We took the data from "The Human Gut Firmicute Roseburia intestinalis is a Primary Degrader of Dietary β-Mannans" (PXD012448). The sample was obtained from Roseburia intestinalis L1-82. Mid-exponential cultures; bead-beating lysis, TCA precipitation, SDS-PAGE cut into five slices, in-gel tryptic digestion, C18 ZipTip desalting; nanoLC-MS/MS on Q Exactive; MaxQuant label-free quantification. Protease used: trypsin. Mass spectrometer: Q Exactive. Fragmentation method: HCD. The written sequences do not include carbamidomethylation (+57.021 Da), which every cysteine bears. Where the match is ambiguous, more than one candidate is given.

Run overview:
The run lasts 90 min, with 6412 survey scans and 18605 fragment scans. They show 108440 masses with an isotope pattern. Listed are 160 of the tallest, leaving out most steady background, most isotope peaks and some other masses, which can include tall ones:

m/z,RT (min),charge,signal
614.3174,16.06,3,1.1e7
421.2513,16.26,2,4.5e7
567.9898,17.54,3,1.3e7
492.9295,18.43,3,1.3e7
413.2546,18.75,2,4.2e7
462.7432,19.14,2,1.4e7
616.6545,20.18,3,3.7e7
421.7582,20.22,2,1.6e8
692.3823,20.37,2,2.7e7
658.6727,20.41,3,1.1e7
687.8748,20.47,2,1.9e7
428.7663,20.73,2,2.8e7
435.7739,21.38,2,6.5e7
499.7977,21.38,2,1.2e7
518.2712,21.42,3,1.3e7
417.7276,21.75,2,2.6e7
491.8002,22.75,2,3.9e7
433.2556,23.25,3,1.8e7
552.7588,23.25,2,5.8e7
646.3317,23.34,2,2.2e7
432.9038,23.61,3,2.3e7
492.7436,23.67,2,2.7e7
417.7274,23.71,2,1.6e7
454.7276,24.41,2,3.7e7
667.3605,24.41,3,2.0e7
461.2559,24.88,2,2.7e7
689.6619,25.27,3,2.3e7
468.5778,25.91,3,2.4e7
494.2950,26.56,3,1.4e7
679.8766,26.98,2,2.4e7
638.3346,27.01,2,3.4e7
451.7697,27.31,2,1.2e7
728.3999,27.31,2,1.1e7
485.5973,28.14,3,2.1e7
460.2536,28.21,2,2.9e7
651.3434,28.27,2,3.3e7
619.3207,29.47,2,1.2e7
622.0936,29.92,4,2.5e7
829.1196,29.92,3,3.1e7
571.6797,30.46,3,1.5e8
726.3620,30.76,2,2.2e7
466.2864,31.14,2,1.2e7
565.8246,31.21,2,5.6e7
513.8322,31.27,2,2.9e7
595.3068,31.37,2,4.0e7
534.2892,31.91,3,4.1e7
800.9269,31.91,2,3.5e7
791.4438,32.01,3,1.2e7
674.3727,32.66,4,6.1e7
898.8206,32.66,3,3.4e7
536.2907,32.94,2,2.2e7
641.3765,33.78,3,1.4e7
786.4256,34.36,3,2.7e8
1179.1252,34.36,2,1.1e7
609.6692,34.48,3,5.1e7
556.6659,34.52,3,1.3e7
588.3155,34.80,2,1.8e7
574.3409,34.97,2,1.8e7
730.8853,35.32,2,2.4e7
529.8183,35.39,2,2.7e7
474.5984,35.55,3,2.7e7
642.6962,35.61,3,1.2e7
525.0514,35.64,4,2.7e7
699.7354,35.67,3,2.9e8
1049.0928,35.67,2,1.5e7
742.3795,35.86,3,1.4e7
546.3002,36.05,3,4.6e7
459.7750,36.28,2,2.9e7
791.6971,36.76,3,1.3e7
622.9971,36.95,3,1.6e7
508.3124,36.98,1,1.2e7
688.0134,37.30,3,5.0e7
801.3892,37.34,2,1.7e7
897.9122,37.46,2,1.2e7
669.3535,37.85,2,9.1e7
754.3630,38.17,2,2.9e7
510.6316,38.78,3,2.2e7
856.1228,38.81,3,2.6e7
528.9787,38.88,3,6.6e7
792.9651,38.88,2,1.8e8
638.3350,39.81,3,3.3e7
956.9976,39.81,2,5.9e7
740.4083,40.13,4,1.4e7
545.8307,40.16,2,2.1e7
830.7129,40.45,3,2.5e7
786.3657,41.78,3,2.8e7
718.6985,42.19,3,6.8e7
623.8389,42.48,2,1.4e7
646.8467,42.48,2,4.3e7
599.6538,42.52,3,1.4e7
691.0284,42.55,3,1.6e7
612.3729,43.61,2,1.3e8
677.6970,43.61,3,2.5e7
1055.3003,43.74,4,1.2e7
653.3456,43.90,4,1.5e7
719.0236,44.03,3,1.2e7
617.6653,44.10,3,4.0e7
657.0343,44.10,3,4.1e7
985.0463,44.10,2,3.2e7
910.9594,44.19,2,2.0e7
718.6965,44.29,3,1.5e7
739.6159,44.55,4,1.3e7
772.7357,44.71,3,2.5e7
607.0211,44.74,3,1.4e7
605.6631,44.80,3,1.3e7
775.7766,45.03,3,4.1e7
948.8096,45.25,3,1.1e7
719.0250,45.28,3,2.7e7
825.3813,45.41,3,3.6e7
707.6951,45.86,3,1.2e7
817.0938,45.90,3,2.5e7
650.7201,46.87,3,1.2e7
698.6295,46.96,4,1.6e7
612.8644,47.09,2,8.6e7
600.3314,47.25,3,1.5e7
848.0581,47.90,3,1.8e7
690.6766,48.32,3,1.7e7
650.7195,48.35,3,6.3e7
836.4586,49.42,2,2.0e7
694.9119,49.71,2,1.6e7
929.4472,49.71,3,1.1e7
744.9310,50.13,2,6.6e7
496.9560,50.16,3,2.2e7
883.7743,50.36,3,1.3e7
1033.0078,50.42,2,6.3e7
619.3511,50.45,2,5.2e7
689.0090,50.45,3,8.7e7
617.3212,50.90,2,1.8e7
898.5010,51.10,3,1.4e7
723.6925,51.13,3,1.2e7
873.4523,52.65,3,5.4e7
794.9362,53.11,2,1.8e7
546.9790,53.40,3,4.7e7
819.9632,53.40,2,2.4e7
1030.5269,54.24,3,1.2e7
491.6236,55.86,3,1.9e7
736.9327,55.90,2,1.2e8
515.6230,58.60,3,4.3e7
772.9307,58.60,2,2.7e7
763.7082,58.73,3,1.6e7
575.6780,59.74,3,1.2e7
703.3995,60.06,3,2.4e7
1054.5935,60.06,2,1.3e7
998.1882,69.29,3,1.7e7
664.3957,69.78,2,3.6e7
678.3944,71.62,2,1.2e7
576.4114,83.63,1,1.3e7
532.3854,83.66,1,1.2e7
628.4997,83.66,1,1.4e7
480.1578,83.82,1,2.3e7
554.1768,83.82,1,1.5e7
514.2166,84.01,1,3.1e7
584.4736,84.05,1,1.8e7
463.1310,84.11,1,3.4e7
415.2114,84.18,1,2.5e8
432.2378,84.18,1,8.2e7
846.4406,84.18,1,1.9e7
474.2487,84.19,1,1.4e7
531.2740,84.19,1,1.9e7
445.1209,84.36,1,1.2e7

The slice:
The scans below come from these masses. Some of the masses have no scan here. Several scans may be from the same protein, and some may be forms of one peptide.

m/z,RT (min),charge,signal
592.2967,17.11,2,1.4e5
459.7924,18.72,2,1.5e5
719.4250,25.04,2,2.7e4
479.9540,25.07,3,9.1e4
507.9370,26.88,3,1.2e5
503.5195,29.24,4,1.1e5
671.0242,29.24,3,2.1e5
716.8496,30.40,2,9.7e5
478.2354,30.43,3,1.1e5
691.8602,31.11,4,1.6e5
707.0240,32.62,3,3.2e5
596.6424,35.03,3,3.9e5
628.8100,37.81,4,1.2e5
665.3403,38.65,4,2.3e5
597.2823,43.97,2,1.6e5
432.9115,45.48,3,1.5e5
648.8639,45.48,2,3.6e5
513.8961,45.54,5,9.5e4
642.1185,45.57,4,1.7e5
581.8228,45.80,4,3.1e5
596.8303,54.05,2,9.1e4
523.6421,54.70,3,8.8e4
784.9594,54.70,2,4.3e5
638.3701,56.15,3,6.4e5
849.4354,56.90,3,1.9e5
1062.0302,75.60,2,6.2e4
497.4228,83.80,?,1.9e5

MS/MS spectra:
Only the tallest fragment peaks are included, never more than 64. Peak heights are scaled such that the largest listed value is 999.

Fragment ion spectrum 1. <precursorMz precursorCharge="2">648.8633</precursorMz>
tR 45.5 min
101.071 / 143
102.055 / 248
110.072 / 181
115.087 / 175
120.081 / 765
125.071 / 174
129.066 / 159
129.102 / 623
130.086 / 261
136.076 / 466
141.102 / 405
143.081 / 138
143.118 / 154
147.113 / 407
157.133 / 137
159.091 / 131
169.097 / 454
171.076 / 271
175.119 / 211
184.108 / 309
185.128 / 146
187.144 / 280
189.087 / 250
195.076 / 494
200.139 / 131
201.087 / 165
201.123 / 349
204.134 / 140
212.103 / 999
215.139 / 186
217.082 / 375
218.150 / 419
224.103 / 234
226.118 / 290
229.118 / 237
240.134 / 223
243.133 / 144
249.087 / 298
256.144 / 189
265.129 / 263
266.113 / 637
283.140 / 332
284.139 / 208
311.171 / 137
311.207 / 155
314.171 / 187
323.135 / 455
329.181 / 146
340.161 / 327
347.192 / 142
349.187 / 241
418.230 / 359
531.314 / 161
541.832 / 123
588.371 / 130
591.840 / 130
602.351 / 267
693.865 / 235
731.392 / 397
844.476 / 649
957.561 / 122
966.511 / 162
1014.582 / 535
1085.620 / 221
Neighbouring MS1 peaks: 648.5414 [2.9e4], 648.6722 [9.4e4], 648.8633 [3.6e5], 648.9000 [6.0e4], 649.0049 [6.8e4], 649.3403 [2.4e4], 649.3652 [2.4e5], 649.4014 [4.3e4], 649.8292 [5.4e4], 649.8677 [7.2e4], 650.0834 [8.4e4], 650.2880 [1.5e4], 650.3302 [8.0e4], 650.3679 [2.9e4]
Identified fragments: 147.11: y_1 +K, 218.15: y_2 +A, 347.19: y_3 +E, 418.23: y_4 +A, 531.31: y_5 +I, 602.35: y_6 +A, 731.39: y_7 +E, 844.48: y_8 +L, 957.56: y_9 +I, 1014.58: y_10 +G, 1085.62: y_11 +A, 591.84: y_12^2+ +P, 212.10: b_2 +NP, 283.14: b_3 +A, 340.16: b_4 +G, 129.10: y_1-18, 130.09: y_1-17, 200.14: y_2-18, 201.12: y_2-17, 329.18: y_3-18, 195.08: b_2-17, 265.13: b_3-18, 266.11: b_3-17, 323.14: b_4-17, 184.11: a_2, 101.07: internal-AG-28, 129.07: internal-AG, 141.10: internal-PA-28, 157.13: internal-AI-28, 169.10: internal-PA, 185.13: internal-AI, 201.09: internal-EA, 215.14: internal-LE-28, 226.12: internal-PAG, 243.13: internal-LE, 314.17: internal-LEA, 102.06: imm. E
Best hit: NPAGILEAIAEAK, probability 99%

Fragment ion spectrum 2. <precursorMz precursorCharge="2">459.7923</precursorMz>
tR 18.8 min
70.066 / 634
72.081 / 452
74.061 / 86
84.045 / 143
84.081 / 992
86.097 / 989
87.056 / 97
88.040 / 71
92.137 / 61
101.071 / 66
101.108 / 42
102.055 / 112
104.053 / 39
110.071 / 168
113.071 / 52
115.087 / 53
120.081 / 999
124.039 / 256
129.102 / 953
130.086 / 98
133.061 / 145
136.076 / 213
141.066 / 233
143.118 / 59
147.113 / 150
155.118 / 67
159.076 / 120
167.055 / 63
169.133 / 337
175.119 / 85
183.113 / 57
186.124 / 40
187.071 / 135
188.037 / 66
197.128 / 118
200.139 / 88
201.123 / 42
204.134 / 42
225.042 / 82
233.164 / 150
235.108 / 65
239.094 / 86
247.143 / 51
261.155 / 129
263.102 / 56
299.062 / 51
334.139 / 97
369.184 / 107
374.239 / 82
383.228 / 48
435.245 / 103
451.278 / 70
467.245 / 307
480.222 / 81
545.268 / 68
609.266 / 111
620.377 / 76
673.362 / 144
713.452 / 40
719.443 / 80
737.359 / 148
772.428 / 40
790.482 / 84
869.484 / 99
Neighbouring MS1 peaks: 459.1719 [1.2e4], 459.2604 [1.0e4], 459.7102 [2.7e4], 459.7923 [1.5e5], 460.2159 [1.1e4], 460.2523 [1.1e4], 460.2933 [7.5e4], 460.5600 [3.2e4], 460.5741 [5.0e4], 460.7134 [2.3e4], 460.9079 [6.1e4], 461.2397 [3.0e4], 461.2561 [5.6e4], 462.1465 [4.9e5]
Identified fragments: 147.11: y_1 +K, 204.13: y_2 +G, 261.16: y_3 +G, 374.24: y_4 +L, 620.38: y_6 +FV, 719.44: y_7 +V, 790.48: y_8 +A, 200.14: b_2 +KA, 129.10: y_1-18, 130.09: y_1-17, 186.12: y_2-18, 183.11: b_2-17, 101.11: a_1, 451.28: precursor-17^2+, 72.08: imm. V, 84.08: imm. K-17, 86.10: imm. L/I, 120.08: imm. F
Best hit: KAVFVLGGK, probability 99%

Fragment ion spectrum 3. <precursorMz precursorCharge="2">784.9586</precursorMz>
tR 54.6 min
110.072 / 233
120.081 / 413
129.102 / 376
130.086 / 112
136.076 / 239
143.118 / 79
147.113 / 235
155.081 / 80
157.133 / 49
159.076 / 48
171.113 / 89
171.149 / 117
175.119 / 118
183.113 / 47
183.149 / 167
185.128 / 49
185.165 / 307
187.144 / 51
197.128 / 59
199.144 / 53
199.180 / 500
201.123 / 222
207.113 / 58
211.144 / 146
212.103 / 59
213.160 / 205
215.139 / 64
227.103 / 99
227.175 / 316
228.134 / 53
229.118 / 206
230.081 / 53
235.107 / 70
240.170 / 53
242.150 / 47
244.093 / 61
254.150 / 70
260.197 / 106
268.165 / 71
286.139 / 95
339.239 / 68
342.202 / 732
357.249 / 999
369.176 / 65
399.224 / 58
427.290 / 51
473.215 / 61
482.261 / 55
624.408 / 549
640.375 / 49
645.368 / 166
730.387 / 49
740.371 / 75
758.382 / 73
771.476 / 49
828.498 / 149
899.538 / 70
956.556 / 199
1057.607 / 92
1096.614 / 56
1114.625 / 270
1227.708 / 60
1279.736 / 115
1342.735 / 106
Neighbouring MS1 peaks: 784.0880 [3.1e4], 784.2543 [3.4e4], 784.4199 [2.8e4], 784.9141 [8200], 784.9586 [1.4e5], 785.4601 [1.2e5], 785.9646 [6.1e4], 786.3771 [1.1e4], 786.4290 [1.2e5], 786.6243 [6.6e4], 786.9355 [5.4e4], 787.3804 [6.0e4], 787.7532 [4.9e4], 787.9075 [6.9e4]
Identified fragments: 147.11: y_1 +K, 260.20: y_2 +L, 357.25: y_3 +P, 624.41: y_6 +PGI, 771.48: y_7 +F, 828.50: y_8 +G, 899.54: y_9 +A, 956.56: y_10 +G, 1057.61: y_11 +T, 1114.63: y_12 +G, 1227.71: y_13 +L, 1342.74: y_14 +D, 227.18: b_2 +IL, 342.20: b_3 +D, 129.10: y_1-18, 130.09: y_1-17, 339.24: y_3-18, 1096.61: y_12-18, 199.18: a_2, 143.12: internal-LG-28, 155.08: internal-PG, 159.08: internal-GT, 171.11: internal-LG, 183.15: internal-IP-28, 201.12: internal-LD-28, 211.14: internal-IP, 229.12: internal-LD, 268.17: internal-PGI, 286.14: internal-DLG, 399.22: internal-LDLG, 120.08: imm. F
Best hit: ILDLGTGAGFPGIPLK, probability 99%

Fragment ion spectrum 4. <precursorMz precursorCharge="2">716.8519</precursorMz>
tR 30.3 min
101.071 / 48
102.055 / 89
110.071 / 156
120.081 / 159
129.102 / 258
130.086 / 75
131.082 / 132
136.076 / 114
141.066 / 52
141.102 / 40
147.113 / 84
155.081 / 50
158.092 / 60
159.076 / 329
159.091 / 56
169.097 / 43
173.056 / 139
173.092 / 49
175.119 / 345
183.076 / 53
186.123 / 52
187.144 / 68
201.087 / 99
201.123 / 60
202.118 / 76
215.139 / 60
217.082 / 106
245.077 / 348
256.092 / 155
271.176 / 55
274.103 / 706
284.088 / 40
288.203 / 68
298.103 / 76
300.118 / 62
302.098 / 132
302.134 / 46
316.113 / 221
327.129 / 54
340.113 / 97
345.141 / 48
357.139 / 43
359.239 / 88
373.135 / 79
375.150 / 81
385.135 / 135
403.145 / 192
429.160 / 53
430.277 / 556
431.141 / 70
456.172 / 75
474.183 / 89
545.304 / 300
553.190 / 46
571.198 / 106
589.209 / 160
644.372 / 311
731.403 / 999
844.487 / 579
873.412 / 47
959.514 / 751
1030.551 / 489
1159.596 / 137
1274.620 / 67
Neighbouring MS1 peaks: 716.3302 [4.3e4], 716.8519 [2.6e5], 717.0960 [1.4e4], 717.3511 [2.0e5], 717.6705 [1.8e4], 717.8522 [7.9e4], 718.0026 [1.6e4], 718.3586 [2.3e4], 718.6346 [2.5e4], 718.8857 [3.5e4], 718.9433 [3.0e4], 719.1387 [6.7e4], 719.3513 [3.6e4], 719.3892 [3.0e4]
Identified fragments: 175.12: y_1 +R, 288.20: y_2 +L, 359.24: y_3 +A, 430.28: y_4 +A, 545.30: y_5 +D, 644.37: y_6 +V, 731.40: y_7 +S, 844.49: y_8 +L, 959.51: y_9 +D, 1030.55: y_10 +A, 1159.60: y_11 +E, 1274.62: y_12 +D, 159.08: b_2 +TG, 274.10: b_3 +D, 403.15: b_4 +E, 474.18: b_5 +A, 589.21: b_6 +D, 158.09: y_1-17, 271.18: y_2-17, 141.07: b_2-18, 256.09: b_3-18, 385.14: b_4-18, 456.17: b_5-18, 571.20: b_6-18, 131.08: a_2, 375.15: a_4, 173.06: internal-GD, 173.09: internal-EA-28, 183.08: internal-EA-18, 201.09: internal-EA, 201.12: internal-LS, 217.08: internal-DE-28, 245.08: internal-DE, 284.09: internal-GDE-18, 298.10: internal-DEA-18, 302.10: internal-GDE, 302.13: internal-SVD, 316.11: internal-DEA, 373.14: internal-GDEA, 431.14: internal-DEAD, 102.06: imm. E
Best hit: TGDEADLSVDAALR, probability 99%

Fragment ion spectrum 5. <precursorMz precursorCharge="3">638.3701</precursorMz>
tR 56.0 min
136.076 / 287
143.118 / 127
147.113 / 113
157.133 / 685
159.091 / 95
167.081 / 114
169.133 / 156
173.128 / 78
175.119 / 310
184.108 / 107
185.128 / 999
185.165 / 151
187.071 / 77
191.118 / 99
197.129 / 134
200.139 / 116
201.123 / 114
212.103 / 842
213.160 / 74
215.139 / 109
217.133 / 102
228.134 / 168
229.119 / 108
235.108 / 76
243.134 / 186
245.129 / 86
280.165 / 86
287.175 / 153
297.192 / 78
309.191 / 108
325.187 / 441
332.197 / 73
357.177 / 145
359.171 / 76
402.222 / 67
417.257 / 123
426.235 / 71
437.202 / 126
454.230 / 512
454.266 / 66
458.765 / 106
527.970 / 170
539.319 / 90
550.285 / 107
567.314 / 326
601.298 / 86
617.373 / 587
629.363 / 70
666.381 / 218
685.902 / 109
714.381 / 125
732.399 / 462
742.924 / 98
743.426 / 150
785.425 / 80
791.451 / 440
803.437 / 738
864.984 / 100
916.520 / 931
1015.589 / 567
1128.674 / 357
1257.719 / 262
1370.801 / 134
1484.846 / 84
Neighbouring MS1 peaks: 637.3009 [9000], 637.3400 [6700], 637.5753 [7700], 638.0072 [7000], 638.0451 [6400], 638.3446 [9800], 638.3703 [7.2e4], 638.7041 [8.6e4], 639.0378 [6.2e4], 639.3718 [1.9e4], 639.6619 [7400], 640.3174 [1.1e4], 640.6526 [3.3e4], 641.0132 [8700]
Identified fragments: 175.12: y_1 +R, 417.26: y_3 +NK, 617.37: y_5 +SL, 309.19: y_5^2+, 732.40: y_6 +D, 803.44: y_7 +A, 402.22: y_7^2+, 916.52: y_8 +L, 458.77: y_8^2+, 1015.59: y_9 +V, 1128.67: y_10 +L, 1257.72: y_11 +E, 629.36: y_11^2+, 1370.80: y_12 +L, 685.90: y_12^2+, 1484.85: y_13 +N, 742.92: y_13^2+, 791.45: y_14^2+ +P, 527.97: y_14^3+, 864.98: y_15^2+ +F, 185.13: b_2 +IA, 332.20: b_3 +F, 785.43: b_7, 157.13: a_2, 173.13: internal-SL-28, 184.11: internal-PN-28, 185.17: internal-LV-28, 187.07: internal-AD, 200.14: internal-NL-28, 201.12: internal-SL, 212.10: internal-PN, 213.16: internal-LV, 215.14: internal-LE-28, 217.13: internal-FP-28, 228.13: internal-NL, 243.13: internal-LE, 245.13: internal-FP, 325.19: internal-PNL, 357.18: internal-NLE, 359.17: internal-FPN, 454.23: internal-PNLE, 567.31: internal-PNLEL, 666.38: internal-PNLELV, 743.43: y_13^2+ isotope
Best hit: IAFPNLELVLADSLNKR, probability 99%

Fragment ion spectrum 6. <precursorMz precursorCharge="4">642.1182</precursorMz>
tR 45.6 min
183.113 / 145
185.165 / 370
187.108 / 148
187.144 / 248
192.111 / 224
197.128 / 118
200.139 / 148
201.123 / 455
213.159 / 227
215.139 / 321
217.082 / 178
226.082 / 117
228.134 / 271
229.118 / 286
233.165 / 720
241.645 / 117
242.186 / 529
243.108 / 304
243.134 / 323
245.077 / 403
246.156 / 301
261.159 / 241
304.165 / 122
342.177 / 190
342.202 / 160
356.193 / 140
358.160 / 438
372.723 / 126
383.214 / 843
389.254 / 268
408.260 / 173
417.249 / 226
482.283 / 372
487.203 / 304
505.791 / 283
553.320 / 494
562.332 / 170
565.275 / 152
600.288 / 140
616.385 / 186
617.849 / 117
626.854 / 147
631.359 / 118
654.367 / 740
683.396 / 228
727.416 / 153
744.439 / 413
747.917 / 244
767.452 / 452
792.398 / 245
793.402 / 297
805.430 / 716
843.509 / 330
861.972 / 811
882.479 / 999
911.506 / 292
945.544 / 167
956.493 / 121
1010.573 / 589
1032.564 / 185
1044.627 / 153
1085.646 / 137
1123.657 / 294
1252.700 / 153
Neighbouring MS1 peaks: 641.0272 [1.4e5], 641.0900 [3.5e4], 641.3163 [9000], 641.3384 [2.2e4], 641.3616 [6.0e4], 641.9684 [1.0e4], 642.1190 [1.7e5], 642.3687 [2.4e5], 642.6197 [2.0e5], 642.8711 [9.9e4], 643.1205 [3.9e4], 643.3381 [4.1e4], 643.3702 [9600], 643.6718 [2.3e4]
Identified fragments: 246.16: y_2 +AR, 383.21: y_3 +H, 192.11: y_3^2+, 482.28: y_4 +V, 241.65: y_4^2+, 553.32: y_5 +A, 654.37: y_6 +T, 767.45: y_7 +I, 882.48: y_8 +D, 1010.57: y_9 +K, 505.79: y_9^2+, 1123.66: y_10 +L, 562.33: y_10^2+, 1252.70: y_11 +E, 626.85: y_11^2+, 683.40: y_12^2+ +L, 747.92: y_13^2+ +E, 805.43: y_14^2+ +D, 861.97: y_15^2+ +I, 911.51: y_16^2+ +V, 1032.56: y_18^2+ +NQ, 242.19: b_2 +IK, 389.25: b_3 +F, 616.39: b_5 +LN, 744.44: b_6 +Q, 372.72: b_6^2+, 843.51: b_7 +V, 617.85: y_11-18^2+, 727.42: b_6-17, 185.17: internal-VI-28, 187.14: internal-IT-28, 197.13: internal-IT-18, 200.14: internal-LN-28, 201.12: internal-ID-28, 213.16: internal-VI, 215.14: internal-IT, 217.08: internal-DE-28, 228.13: internal-LN, 229.12: internal-ID, 233.17: internal-FL-28, 243.11: internal-NQ, 243.13: internal-EL, 245.08: internal-DE, 261.16: internal-FL, 342.18: internal-NQV, 356.19: internal-LNQ, 358.16: internal-IDE, 487.20: internal-DELE
Best hit: IKFLNQVIDELELKDITAVHAR, probability 99%

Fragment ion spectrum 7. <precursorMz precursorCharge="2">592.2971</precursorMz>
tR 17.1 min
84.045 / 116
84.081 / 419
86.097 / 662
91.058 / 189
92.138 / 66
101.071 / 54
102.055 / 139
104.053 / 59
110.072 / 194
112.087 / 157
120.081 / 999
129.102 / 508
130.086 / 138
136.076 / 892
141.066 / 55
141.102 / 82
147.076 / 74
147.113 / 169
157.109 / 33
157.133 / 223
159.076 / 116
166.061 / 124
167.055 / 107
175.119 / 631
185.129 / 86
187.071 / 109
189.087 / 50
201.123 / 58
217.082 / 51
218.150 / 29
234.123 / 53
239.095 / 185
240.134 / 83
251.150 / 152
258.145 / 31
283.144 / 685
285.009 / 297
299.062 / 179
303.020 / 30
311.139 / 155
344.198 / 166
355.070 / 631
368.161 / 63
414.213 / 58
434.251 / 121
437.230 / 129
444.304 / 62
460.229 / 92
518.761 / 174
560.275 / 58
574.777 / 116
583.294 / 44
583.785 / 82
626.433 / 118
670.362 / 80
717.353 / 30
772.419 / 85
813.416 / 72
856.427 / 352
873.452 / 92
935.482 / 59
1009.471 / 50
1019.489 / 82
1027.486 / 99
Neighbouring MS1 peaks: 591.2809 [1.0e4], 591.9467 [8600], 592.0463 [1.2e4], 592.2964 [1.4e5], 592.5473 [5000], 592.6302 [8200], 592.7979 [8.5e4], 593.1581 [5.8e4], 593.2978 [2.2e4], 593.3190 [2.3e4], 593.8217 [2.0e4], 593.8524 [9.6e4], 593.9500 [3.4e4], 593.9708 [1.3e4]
Identified fragments: 175.12: y_1 +R, 444.30: y_3 +LR, 344.20: y_5^2+ +NE, 873.45: y_7 +GE, 437.23: y_7^2+, 518.76: y_8^2+ +Y, 311.14: b_2 +FY, 368.16: b_3 +G, 1009.47: b_8, 157.11: y_1-18, 670.36: y_5-17, 856.43: y_7-17, 1019.49: y_8-17, 283.14: a_2, 583.29: precursor-18^2+, 583.79: precursor-17^2+, 159.08: internal-GE-28, 187.07: internal-GE, 84.05: imm. E-18, 86.10: imm. L/I, 102.06: imm. E, 112.09: imm. R-17, 120.08: imm. F, 136.08: imm. Y
Best hit: FYGENELRR, probability 85%

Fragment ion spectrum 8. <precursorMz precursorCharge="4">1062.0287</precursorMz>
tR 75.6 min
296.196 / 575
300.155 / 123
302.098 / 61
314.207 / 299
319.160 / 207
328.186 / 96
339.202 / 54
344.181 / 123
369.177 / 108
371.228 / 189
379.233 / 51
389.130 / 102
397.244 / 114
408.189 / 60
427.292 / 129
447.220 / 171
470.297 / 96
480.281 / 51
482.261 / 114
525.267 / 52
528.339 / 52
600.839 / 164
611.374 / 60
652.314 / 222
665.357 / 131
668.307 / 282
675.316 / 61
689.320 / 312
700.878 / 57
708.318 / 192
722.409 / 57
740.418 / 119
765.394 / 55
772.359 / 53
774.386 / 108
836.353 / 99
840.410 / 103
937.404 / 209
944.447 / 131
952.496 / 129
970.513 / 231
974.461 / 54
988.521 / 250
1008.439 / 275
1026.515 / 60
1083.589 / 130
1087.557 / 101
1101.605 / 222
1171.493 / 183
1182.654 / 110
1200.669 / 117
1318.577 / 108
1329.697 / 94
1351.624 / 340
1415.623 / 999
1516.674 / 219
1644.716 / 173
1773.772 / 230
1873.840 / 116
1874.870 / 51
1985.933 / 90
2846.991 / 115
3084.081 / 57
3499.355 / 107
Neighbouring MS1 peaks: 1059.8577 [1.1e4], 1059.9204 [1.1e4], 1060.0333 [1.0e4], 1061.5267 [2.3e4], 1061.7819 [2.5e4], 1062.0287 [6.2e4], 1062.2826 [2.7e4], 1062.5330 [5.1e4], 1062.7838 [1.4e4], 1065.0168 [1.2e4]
Identified fragments: 319.16: y_3 +GDK, 447.22: y_4 +Q, 689.32: y_7 +GGQ, 836.35: y_8 +M(ox), 937.40: y_9 +T, 1008.44: y_10 +A, 1171.49: y_11 +Y, 1318.58: y_12 +F, 1415.62: y_13 +P, 708.32: y_13^2+, 1516.67: y_14 +T, 1644.72: y_15 +Q, 1773.77: y_16 +E, 1985.93: y_18 +IV, 314.21: b_3 +ITV, 427.29: b_4 +L, 528.34: b_5 +T, 988.52: b_9, 1101.61: b_10 +I, 1200.67: b_11 +V, 1329.70: b_12 +E, 772.36: y_8-64, 944.45: y_10-64, 1351.62: y_13-64, 296.20: b_3-18, 611.37: b_6-18, 740.42: b_7-18, 970.51: b_9-18, 1083.59: b_10-18, 1182.65: b_11-18, 300.16: internal-VEA, 302.10: internal-DGE, 344.18: internal-TEI, 371.23: internal-GTVI, 389.13: internal-SDGE, 408.19: internal-PFY
Best hit: ITVLTTETEIVEALSDGEVGTVIVEQTPFYATM(ox)GGQQGDK isolated at M+2, probability 99%

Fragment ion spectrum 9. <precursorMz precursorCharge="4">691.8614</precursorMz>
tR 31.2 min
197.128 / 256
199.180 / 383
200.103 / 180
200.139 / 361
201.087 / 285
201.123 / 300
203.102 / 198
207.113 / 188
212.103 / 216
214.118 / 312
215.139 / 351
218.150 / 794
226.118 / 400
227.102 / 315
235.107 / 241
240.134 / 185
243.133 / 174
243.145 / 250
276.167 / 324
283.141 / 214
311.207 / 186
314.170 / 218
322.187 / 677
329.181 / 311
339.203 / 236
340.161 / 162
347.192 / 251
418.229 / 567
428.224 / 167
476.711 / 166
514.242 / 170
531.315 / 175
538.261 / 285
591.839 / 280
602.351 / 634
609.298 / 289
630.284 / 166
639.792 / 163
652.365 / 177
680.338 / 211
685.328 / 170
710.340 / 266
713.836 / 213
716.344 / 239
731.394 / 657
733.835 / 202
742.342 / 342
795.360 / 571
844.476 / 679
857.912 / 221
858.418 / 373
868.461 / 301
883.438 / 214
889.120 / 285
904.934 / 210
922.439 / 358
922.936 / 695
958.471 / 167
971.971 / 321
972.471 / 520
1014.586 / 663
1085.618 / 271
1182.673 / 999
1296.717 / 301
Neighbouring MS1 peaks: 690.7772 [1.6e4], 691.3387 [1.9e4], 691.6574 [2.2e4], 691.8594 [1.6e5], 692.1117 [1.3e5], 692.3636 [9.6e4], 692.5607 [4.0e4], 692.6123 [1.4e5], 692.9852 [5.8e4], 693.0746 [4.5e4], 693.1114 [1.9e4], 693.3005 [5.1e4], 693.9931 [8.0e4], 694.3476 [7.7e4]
Compared with scan 1, the neutral mass is about 1467.70 Da heavier. Recurring here: that scan's y_4, y_5, y_6, y_7, y_8, y_10, y_11 and y_12^2+.
Identified fragments: 218.15: y_2 +AK, 347.19: y_3 +E, 418.23: y_4 +A, 531.32: y_5 +I, 602.35: y_6 +A, 731.39: y_7 +E, 844.48: y_8 +L, 1014.59: y_10 +GI, 1085.62: y_11 +A, 1182.67: y_12 +P, 591.84: y_12^2+, 1296.72: y_13 +N, 889.12: y_29^3+, 214.12: b_3 +VGG, 514.24: b_12^2+, 200.14: y_2-18, 201.12: y_2-17, 329.18: y_3-18, 226.12: internal-PAG, 243.15: internal-GGK, 283.14: internal-NPA, 314.17: internal-LEA, 339.20: internal-PAGI, 340.16: internal-NPAG
Best hit: VGGGGGGRPNM(ox)AQAGGKNPAGILEAIAEAK, probability 90%

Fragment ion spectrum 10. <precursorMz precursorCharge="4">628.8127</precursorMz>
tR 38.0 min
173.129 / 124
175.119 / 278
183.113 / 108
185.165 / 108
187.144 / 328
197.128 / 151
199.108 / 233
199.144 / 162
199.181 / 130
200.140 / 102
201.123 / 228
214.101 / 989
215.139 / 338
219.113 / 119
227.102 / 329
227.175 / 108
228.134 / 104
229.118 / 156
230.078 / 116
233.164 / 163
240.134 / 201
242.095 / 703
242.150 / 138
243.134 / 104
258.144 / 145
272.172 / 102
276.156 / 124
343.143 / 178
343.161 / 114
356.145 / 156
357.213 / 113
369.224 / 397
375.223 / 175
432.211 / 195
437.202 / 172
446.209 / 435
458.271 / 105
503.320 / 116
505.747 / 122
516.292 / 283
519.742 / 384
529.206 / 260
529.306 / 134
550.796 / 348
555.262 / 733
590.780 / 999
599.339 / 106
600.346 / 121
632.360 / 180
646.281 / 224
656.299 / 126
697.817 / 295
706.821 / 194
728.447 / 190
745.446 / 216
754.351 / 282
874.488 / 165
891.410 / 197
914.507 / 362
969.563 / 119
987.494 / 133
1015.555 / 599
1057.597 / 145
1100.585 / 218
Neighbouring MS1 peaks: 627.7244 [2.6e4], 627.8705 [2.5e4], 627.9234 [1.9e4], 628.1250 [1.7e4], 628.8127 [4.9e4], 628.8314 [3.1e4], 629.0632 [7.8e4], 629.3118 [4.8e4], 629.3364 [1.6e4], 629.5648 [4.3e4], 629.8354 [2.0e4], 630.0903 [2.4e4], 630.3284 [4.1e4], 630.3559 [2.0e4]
Identified fragments: 276.16: y_2 +EK, 375.22: y_3 +V, 503.32: y_4 +K, 632.36: y_5 +E, 745.45: y_6 +L, 874.49: y_7 +E, 1100.59: y_9 +PE, 550.80: y_9^2+, 754.35: b_6, 891.41: b_7 +H, 446.21: b_7^2+, 519.74: b_8^2+ +F, 555.26: b_9^2+ +A, 590.78: b_10^2+ +A, 656.30: b_11^2+ +M, 706.82: b_12^2+ +T, 258.14: y_2-18, 357.21: y_3-18, 437.20: b_7-18^2+, 697.82: b_12-18^2+, 356.15: internal-PEE
Best hit: TRFDFSHFAAMTPEELEKVEK, probability 99%

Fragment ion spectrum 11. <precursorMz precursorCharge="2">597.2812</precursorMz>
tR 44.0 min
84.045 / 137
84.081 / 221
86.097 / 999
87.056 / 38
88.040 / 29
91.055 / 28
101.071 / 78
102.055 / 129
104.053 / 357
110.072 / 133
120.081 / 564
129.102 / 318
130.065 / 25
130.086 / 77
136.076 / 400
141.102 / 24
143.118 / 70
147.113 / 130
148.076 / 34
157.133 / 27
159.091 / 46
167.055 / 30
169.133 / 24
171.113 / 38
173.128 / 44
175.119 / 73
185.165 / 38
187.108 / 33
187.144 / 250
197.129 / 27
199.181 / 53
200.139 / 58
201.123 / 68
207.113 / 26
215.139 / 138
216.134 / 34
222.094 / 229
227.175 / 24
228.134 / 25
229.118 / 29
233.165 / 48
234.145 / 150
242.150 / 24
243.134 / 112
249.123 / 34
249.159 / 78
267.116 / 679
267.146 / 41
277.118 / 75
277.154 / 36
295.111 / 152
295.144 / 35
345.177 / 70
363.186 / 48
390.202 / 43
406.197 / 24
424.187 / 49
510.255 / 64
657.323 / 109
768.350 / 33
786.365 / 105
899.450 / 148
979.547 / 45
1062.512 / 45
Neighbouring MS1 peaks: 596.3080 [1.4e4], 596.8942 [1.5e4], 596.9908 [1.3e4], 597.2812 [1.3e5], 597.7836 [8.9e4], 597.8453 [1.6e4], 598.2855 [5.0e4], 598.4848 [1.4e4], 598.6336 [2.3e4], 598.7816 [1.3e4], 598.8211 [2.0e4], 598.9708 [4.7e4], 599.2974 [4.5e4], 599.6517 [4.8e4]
Identified fragments: 147.11: y_1 +K, 234.15: y_2 +S, 363.19: y_3 +E, 510.26: y_4 +F, 657.32: y_5 +F, 786.37: y_6 +E, 899.45: y_7 +L, 1062.51: y_8 +Y, 295.11: b_2 +MY, 129.10: y_1-18, 130.09: y_1-17, 216.13: y_2-18, 345.18: y_3-18, 768.35: y_6-18, 267.12: a_2, 215.14: internal-LE-28, 243.13: internal-LE, 249.12: internal-EF-28, 249.16: internal-YL-28, 267.15: internal-FF-28, 277.12: internal-EF, 277.15: internal-YL, 295.14: internal-FF, 390.20: internal-LEF, 406.20: internal-YLE, 424.19: internal-EFF, 84.05: imm. E-18, 84.08: imm. K-17, 86.10: imm. L/I, 102.06: imm. E, 104.05: imm. M, 120.08: imm. F, 136.08: imm. Y
Best hit: MYLEFFESK, probability 99%

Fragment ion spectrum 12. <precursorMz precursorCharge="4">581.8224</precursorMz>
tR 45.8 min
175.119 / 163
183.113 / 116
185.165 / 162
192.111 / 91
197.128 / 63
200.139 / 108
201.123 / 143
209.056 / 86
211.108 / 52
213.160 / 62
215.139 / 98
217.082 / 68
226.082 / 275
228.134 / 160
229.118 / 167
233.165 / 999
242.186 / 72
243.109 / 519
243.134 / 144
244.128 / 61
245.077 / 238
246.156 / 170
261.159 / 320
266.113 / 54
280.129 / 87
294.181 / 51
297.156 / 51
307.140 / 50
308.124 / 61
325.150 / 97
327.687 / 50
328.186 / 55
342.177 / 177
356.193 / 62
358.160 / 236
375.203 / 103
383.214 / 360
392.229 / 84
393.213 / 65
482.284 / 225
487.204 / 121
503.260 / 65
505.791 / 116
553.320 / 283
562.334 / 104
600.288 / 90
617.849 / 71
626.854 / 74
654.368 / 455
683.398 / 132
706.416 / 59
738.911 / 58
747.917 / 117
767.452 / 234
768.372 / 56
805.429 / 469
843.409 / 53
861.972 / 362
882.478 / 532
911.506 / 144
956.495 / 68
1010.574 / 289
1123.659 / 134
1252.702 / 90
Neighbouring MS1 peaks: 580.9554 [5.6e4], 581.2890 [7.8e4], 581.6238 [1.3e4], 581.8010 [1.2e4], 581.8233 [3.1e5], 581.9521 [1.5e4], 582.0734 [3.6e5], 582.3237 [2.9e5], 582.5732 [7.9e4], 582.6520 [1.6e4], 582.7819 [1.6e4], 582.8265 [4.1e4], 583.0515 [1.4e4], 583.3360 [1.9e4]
Compared with scan 6, the neutral mass is about 241.18 Da lighter. Recurring here: that scan's y_10^2+, y_11, y_11^2+, y_12^2+, y_13^2+, y_14^2+, y_15^2+ and y_16^2+. Moved by the same mass: scan 6's b_5 to 375.20 (b_3 here), b_6 to 503.26 (b_4 here).
Identified fragments: 175.12: y_1 +R, 246.16: y_2 +A, 383.21: y_3 +H, 192.11: y_3^2+, 482.28: y_4 +V, 553.32: y_5 +A, 654.37: y_6 +T, 327.69: y_6^2+, 767.45: y_7 +I, 882.48: y_8 +D, 1010.57: y_9 +K, 505.79: y_9^2+, 1123.66: y_10 +L, 562.33: y_10^2+, 1252.70: y_11 +E, 626.85: y_11^2+, 683.40: y_12^2+ +L, 747.92: y_13^2+ +E, 805.43: y_14^2+ +D, 861.97: y_15^2+ +I, 911.51: y_16^2+ +V, 261.16: b_2 +FL, 375.20: b_3 +N, 503.26: b_4 +Q, 617.85: y_11-18^2+, 738.91: y_13-18^2+, 233.17: a_2, 185.17: internal-VI-28, 197.13: internal-IT-18, 200.14: internal-LN-28, 201.12: internal-ID-28, 213.16: internal-VI, 215.14: internal-IT, 217.08: internal-DE-28, 228.13: internal-LN, 229.12: internal-ID, 242.19: internal-LK, 243.11: internal-NQ, 243.13: internal-EL, 244.13: internal-KD, 245.08: internal-DE, 328.19: internal-VID, 342.18: internal-NQV, 356.19: internal-LNQ, 358.16: internal-IDE, 487.20: internal-DELE
Best hit: FLNQVIDELELKDITAVHAR, probability 99%

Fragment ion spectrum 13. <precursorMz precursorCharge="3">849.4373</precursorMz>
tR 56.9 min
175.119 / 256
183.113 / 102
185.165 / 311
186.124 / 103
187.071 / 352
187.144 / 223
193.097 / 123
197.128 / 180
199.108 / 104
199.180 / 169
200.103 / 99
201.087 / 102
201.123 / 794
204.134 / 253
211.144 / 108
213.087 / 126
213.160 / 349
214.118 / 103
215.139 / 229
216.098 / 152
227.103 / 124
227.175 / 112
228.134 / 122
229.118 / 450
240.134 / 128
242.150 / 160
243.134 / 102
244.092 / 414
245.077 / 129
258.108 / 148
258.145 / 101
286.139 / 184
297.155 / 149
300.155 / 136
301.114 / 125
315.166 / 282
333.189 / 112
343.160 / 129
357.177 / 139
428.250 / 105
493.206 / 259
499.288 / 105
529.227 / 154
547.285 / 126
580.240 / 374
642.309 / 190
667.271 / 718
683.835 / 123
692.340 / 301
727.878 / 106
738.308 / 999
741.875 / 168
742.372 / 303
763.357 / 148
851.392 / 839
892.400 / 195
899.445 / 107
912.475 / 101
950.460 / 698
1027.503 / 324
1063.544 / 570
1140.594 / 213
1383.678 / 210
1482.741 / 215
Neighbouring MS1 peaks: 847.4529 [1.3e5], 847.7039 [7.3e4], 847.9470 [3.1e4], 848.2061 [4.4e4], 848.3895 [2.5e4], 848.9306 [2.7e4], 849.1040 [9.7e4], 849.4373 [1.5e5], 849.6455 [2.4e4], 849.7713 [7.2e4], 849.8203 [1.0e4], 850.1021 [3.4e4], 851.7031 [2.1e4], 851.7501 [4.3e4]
Identified fragments: 204.13: y_2 +GK, 493.21: y_4 +CE, 580.24: y_5 +S, 667.27: y_6 +S, 738.31: y_7 +A, 851.39: y_8 +L, 950.46: y_9 +V, 1063.54: y_10 +I, 229.12: b_2 +DL, 286.14: b_3 +G, 529.23: b_5 +DQ, 642.31: b_6 +L, 899.45: b_8 +KE, 1027.50: b_9 +Q, 1140.59: b_10 +L, 1383.68: b_13 +GEG, 692.34: b_13^2+, 1482.74: b_14 +V, 741.88: b_14^2+, 186.12: y_2-18, 315.17: y_3-18, 201.12: a_2, 258.15: a_3, 185.17: internal-VI-28, 187.07: internal-GE, 213.16: internal-VI, 216.10: internal-DQ-28, 242.15: internal-QL, 244.09: internal-DQ, 258.11: internal-EQ, 300.16: internal-LGE, 301.11: internal-GDQ, 343.16: internal-GEGV, 357.18: internal-DQL, 499.29: internal-QLKE, 742.37: b_14^2+ isotope
Best hit: DLGDQLKEQLGEGVIVLASSCEGK isolated at M+1, probability 99%

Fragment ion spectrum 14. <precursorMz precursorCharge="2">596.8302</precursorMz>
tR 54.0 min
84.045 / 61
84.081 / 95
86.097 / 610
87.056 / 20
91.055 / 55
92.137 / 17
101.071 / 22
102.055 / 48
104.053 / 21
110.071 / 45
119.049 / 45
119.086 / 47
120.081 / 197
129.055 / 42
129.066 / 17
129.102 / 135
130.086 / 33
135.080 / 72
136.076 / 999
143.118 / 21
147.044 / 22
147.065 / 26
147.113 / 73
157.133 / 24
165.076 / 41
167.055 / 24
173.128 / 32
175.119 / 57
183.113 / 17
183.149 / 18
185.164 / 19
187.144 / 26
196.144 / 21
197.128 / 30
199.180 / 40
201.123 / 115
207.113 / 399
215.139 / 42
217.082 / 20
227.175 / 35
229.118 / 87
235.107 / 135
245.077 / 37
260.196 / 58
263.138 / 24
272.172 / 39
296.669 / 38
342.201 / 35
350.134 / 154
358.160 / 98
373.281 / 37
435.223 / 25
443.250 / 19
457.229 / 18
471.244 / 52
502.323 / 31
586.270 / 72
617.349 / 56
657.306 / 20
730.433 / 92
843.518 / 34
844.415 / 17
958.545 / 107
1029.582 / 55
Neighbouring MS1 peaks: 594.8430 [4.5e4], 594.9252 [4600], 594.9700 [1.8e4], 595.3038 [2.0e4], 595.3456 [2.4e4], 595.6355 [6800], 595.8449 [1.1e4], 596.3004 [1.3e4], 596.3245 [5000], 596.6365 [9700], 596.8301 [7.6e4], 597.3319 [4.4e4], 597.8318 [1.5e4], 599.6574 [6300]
Identified fragments: 147.11: y_1 +K, 260.20: y_2 +L, 373.28: y_3 +I, 502.32: y_4 +E, 617.35: y_5 +D, 730.43: y_6 +I, 843.52: y_7 +I, 958.55: y_8 +D, 1029.58: y_9 +A, 235.11: b_2 +YA, 350.13: b_3 +D, 129.10: y_1-18, 130.09: y_1-17, 207.11: a_2, 199.18: internal-II-28, 201.12: internal-DI-28, 217.08: internal-DE-28, 227.18: internal-II, 229.12: internal-DI, 245.08: internal-DE, 342.20: internal-DII, 358.16: internal-IDE, 457.23: internal-DIID, 471.24: internal-IIDE, 84.05: imm. E-18, 84.08: imm. K-17, 86.10: imm. L/I, 102.06: imm. E, 136.08: imm. Y
Best hit: YADIIDEILK, probability 99%

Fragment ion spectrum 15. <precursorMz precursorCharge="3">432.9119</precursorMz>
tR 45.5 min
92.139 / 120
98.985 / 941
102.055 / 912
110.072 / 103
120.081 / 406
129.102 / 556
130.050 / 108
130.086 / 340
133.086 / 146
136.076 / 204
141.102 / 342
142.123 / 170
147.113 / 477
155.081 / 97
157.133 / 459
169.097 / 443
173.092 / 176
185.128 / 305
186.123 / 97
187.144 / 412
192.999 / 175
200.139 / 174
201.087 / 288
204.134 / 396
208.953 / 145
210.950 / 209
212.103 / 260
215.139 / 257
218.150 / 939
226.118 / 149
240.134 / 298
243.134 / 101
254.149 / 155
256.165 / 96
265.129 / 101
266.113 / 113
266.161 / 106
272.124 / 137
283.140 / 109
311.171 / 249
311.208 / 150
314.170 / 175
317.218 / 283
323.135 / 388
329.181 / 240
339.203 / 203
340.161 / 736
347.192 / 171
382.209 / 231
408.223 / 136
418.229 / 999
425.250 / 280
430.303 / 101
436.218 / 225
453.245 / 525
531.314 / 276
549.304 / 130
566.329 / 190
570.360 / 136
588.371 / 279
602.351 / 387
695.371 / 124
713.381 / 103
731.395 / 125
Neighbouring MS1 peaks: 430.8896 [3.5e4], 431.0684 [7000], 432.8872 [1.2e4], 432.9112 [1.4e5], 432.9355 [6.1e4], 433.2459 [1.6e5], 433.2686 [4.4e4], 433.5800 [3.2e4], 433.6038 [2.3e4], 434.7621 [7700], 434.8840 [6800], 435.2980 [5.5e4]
Same neutral mass as scan 1, at another charge and at about the same time. Shared peaks include scan 1's b_4, y_1, y_2, y_3, y_4, y_5, y_6 and y_7.
Identified fragments: 147.11: y_1 +K, 218.15: y_2 +A, 347.19: y_3 +E, 418.23: y_4 +A, 531.31: y_5 +I, 266.16: y_5^2+, 602.35: y_6 +A, 731.40: y_7 +E, 212.10: b_2 +NP, 283.14: b_3 +A, 340.16: b_4 +G, 453.25: b_5 +I, 566.33: b_6 +L, 695.37: b_7 +E, 129.10: y_1-18, 130.09: y_1-17, 200.14: y_2-18, 329.18: y_3-18, 713.38: y_7-18, 265.13: b_3-18, 266.11: b_3-17, 323.14: b_4-17, 436.22: b_5-17, 549.30: b_6-17, 425.25: a_5, 226.12: internal-PAG, 256.17: internal-AIA, 272.12: internal-AEA, 314.17: internal-LEA, 339.20: internal-PAGI, 102.06: imm. E
Best hit: NPAGILEAIAEAK, probability 99%

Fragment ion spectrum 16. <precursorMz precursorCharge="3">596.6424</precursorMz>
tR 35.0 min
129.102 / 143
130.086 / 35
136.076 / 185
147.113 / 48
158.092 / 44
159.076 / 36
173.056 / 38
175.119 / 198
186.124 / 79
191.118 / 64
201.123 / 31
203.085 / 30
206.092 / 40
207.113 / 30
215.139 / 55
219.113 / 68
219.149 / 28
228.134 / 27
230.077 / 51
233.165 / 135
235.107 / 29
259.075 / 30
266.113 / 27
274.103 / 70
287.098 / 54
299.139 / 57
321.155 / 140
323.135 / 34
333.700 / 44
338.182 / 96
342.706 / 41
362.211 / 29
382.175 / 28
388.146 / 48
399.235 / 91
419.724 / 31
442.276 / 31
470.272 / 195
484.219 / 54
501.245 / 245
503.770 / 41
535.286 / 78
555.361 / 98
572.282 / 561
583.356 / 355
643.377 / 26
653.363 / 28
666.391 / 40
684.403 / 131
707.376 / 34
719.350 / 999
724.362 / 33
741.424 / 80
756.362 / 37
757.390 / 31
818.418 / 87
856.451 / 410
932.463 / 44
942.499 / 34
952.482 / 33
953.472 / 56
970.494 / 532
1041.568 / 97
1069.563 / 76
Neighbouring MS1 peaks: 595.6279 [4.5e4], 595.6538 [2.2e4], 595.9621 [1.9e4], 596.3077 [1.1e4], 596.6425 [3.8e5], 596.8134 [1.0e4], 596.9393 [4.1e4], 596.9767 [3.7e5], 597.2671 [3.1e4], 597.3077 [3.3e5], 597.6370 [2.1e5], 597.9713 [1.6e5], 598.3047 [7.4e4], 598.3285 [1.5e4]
Identified fragments: 175.12: y_1 +R, 338.18: y_2 +Y, 501.25: y_3 +Y, 572.28: y_4 +A, 719.35: y_5 +F, 818.42: y_6 +V, 932.46: y_7 +N, 399.24: b_3 +RIE, 470.27: b_4 +A, 583.36: b_5 +L, 684.40: b_6 +T, 342.71: b_6^2+, 741.42: b_7 +G, 856.45: b_8 +D, 970.49: b_9 +N, 1069.56: b_10 +V, 535.29: b_10^2+, 158.09: y_1-17, 321.16: y_2-17, 484.22: y_3-17, 191.12: b_3-18^2+, 666.39: b_6-18, 333.70: b_6-18^2+, 362.21: b_7-18^2+, 419.72: b_8-18^2+, 952.48: b_9-18, 953.47: b_9-17, 442.28: a_4, 555.36: a_5, 942.50: a_9, 1041.57: a_10, 159.08: internal-TG, 173.06: internal-GD, 207.11: internal-AY-28, 215.14: internal-LT, 219.11: internal-FA, 230.08: internal-DN, 235.11: internal-AY, 274.10: internal-TGD, 287.10: internal-GDN, 382.18: internal-FAY, 388.15: internal-TGDN, 136.08: imm. Y
Best hit: RIEALTGDNVFAYYR, probability 99%

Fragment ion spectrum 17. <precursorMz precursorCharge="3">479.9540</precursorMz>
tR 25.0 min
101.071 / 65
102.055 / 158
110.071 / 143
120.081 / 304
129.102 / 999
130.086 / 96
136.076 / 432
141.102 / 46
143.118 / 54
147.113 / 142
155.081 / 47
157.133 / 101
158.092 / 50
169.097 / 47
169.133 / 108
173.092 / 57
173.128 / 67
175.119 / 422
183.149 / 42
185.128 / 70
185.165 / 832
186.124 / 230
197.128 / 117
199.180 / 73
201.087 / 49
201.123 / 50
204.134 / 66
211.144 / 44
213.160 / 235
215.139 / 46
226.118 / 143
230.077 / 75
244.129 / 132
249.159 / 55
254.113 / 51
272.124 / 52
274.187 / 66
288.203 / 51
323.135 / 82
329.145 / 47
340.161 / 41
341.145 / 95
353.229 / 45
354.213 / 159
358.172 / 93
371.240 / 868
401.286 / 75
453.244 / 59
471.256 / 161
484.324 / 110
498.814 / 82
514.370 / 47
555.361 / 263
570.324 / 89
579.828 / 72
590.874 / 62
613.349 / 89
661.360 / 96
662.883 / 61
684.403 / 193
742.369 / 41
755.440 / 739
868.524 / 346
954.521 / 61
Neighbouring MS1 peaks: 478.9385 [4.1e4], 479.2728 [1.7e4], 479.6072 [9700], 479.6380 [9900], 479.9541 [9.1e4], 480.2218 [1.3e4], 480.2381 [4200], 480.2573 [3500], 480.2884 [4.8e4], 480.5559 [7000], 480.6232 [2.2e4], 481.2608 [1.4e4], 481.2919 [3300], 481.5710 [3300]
Identified fragments: 175.12: y_1 +R, 274.19: y_2 +V, 371.24: y_3 +P, 186.12: y_3^2+, 484.32: y_4 +I, 555.36: y_5 +A, 684.40: y_6 +E, 755.44: y_7 +A, 868.52: y_8 +I, 498.81: y_9^2+ +K, 613.35: y_11^2+ +ND, 662.88: y_12^2+ +V, 213.16: b_2 +IV, 570.32: b_5 +NDK, 954.52: b_9, 158.09: y_1-17, 353.23: y_3-18, 354.21: y_3-17, 185.17: a_2, 157.13: internal-IA-28, 169.13: internal-PV-28, 173.09: internal-AE-28, 183.15: internal-IP-28, 185.13: internal-IA, 197.13: internal-PV, 201.09: internal-AE, 211.14: internal-IP, 230.08: internal-ND, 244.13: internal-DK, 254.11: internal-AEA-18, 272.12: internal-AEA, 329.15: internal-VND, 358.17: internal-NDK, 471.26: internal-NDKI, 102.06: imm. E
Best hit: IVNDKIAEAIPVR, probability 99%

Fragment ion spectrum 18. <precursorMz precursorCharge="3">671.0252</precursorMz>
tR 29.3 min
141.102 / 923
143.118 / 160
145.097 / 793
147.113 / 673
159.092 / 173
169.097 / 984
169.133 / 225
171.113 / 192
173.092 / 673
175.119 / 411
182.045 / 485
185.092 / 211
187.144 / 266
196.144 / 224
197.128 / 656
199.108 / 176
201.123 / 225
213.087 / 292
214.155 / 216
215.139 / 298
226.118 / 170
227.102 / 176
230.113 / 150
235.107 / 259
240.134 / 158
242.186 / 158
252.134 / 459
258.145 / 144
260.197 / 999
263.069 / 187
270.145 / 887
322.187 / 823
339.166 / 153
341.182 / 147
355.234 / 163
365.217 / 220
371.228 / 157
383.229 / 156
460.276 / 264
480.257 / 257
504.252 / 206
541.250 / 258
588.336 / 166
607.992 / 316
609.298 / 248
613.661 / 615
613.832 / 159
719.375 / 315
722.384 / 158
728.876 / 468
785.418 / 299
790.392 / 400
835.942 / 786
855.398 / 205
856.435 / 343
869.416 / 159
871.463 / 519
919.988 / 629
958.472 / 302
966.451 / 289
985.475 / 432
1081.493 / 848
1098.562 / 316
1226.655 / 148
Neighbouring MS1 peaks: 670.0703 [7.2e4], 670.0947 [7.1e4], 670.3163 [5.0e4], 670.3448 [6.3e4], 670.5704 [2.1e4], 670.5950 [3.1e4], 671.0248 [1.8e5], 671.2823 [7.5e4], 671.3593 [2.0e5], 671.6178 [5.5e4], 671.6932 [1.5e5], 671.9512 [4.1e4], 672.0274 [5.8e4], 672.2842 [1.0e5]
Identified fragments: 147.11: y_1 +K, 260.20: y_2 +I, 460.28: y_4 +AE, 588.34: y_5 +Q, 719.38: y_6 +M, 856.44: y_7 +H, 985.48: y_8 +E, 1098.56: y_9 +I, 1226.66: y_10 +K, 613.83: y_10^2+, 728.88: y_12^2+ +TE, 835.94: y_14^2+ +TL, 871.46: y_15^2+ +A, 919.99: y_16^2+ +P, 613.66: y_16^3+, 173.09: b_2 +AT, 270.15: b_3 +P, 341.18: b_4 +A, 242.19: y_2-18, 371.23: y_3-18, 252.13: b_3-18, 145.10: a_2, 141.10: internal-PA-28, 169.10: internal-PA, 171.11: internal-TP-28, 187.14: internal-TL-28, 197.13: internal-TL-18, 199.11: internal-TP, 215.14: internal-TL, 240.13: internal-EK-18, 258.15: internal-EK, 383.23: internal-PATL
Best hit: ATPATLTEKIEHMQAEIK, probability 99%

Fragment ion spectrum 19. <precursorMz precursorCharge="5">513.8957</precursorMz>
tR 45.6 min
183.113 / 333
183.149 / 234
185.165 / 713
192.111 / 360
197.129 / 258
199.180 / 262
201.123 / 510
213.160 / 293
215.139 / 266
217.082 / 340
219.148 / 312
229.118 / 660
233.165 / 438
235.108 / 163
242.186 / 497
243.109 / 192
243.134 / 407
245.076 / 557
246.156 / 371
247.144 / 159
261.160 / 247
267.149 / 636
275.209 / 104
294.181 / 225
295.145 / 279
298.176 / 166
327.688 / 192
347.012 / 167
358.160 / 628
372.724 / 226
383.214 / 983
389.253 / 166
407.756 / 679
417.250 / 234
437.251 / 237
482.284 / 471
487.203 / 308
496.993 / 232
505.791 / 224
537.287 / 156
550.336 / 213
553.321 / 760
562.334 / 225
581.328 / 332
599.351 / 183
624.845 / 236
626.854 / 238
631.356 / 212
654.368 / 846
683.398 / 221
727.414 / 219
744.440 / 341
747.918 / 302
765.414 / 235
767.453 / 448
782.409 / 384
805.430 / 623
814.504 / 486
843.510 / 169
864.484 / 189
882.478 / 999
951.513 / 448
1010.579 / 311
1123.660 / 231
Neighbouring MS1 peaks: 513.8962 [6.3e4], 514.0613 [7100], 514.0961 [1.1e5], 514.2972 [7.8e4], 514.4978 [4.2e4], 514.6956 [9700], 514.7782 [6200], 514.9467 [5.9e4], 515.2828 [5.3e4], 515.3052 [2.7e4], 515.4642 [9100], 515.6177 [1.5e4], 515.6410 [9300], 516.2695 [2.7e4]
The same neutral mass as scan 6, at another charge and at about the same time. Shared peaks include scan 6's y_9, y_9^2+, y_10, y_10^2+, y_11^2+, y_12^2+, y_13^2+ and y_14^2+.
Identified fragments: 246.16: y_2 +AR, 383.21: y_3 +H, 192.11: y_3^2+, 482.28: y_4 +V, 553.32: y_5 +A, 654.37: y_6 +T, 327.69: y_6^2+, 767.45: y_7 +I, 882.48: y_8 +D, 1010.58: y_9 +K, 505.79: y_9^2+, 1123.66: y_10 +L, 562.33: y_10^2+, 626.85: y_11^2+ +E, 683.40: y_12^2+ +L, 747.92: y_13^2+ +E, 805.43: y_14^2+ +D, 537.29: y_14^3+, 242.19: b_2 +IK, 389.25: b_3 +F, 744.44: b_6 +LNQ, 372.72: b_6^2+, 843.51: b_7 +V, 599.35: b_5-17, 727.41: b_6-17, 185.17: internal-VI-28, 197.13: internal-IT-18, 201.12: internal-ID-28, 213.16: internal-VI, 215.14: internal-IT, 217.08: internal-DE-28, 229.12: internal-ID, 233.17: internal-FL-28, 243.11: internal-NQ, 243.13: internal-EL, 245.08: internal-DE, 261.16: internal-FL, 358.16: internal-IDE, 487.20: internal-DELE
Best hit: IKFLNQVIDELELKDITAVHAR, probability 99%

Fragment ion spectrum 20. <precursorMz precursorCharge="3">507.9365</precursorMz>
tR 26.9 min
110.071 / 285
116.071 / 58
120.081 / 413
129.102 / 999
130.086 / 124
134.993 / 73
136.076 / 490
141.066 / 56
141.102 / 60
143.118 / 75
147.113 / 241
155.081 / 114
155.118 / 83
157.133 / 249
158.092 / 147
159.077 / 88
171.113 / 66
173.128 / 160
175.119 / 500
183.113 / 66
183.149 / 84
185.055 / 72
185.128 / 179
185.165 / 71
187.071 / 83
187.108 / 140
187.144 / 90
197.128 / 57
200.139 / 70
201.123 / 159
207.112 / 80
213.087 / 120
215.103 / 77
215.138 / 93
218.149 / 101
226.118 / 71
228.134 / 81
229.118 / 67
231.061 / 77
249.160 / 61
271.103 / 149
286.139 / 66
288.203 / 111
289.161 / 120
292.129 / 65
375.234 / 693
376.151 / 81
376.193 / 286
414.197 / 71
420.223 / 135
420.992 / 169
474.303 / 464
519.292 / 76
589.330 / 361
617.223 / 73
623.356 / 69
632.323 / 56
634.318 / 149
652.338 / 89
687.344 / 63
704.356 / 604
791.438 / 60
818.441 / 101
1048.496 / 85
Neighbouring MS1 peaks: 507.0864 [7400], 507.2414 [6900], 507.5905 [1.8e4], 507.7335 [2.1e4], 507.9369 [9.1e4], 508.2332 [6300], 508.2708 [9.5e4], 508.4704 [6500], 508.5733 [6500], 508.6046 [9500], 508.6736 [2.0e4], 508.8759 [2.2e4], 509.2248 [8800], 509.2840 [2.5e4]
Identified fragments: 175.12: y_1 +R, 288.20: y_2 +I, 375.23: y_3 +S, 474.30: y_4 +V, 589.33: y_5 +D, 704.36: y_6 +D, 420.22: b_3 +KYQ, 519.29: b_4 +V, 634.32: b_5 +D, 818.44: b_7 +AL, 1048.50: b_9 +DD, 158.09: y_1-17, 687.34: b_6-18, 286.14: internal-VDA, 414.20: internal-QVDA, 136.08: imm. Y
Best hit: KYQVDALDDVSIR, probability 99%

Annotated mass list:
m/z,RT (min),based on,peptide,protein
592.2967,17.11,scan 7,FYGENELRR,Alanine--tRNA ligase (A0AAQ2UDU3)
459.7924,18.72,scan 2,KAVFVLGGK,rsmG
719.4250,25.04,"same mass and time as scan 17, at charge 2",IVNDKIAEAIPVR,Alanine--tRNA ligase (A0AAQ2UDU3)
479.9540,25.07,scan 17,IVNDKIAEAIPVR,Alanine--tRNA ligase (A0AAQ2UDU3)
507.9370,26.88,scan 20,KYQVDALDDVSIR,Alanine--tRNA ligase (A0AAQ2UDU3)
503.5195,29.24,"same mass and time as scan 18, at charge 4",ATPATLTEKIEHMQAEIK,Alanine--tRNA ligase (A0AAQ2UDU3)
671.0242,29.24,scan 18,ATPATLTEKIEHMQAEIK,Alanine--tRNA ligase (A0AAQ2UDU3)
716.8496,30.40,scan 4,TGDEADLSVDAALR,Alanine--tRNA ligase (A0AAQ2UDU3)
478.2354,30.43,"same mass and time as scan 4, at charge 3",TGDEADLSVDAALR,Alanine--tRNA ligase (A0AAQ2UDU3)
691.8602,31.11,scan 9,VGGGGGGRPNM(ox)AQAGGKNPAGILEAIAEAK,Alanine--tRNA ligase (A0AAQ2UDU3)
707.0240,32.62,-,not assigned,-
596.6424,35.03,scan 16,RIEALTGDNVFAYYR,Alanine--tRNA ligase (A0AAQ2UDU3)
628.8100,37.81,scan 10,TRFDFSHFAAMTPEELEKVEK,Alanine--tRNA ligase (A0AAQ2UDU3)
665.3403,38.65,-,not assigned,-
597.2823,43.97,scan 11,MYLEFFESK,Alanine--tRNA ligase (A0AAQ2UDU3)
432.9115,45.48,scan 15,NPAGILEAIAEAK,Alanine--tRNA ligase (A0AAQ2UDU3)
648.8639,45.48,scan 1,NPAGILEAIAEAK,Alanine--tRNA ligase (A0AAQ2UDU3)
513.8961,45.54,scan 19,IKFLNQVIDELELKDITAVHAR,rsmG
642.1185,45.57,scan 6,IKFLNQVIDELELKDITAVHAR,rsmG
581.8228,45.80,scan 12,FLNQVIDELELKDITAVHAR,rsmG
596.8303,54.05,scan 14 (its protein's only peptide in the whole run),YADIIDEILK,hisK (rests on one peptide)
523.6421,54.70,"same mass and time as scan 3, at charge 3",ILDLGTGAGFPGIPLK,rsmG
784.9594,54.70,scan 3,ILDLGTGAGFPGIPLK,rsmG
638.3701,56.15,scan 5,IAFPNLELVLADSLNKR,rsmG
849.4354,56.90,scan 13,DLGDQLKEQLGEGVIVLASSCEGK isolated at M+1,Alanine--tRNA ligase (A0AAQ2UDU3)
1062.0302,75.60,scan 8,ITVLTTETEIVEALSDGEVGTVIVEQTPFYATM(ox)GGQQGDK isolated at M+2,Alanine--tRNA ligase (A0AAQ2UDU3)
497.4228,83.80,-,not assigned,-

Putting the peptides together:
- Scans 1, 4, 7, 8, 9, 10, 11, 13, 15, 16, 17, 18 and 20: 12 peptides of Alanine--tRNA ligase (alaS_1, A0AAQ2UDU3). These scans cover residues 4-21, 269-281, 478-517, 553-566, 603-636, 703-717, 732-749, 797-820 and 849-878 of its 886 residues.
- Scans 2, 3, 5, 6, 12 and 19: 5 peptides of Ribosomal RNA small subunit methyltransferase G (rsmG, C7GCL4). These scans cover residues 79-133 and 192-200 of its 242 residues.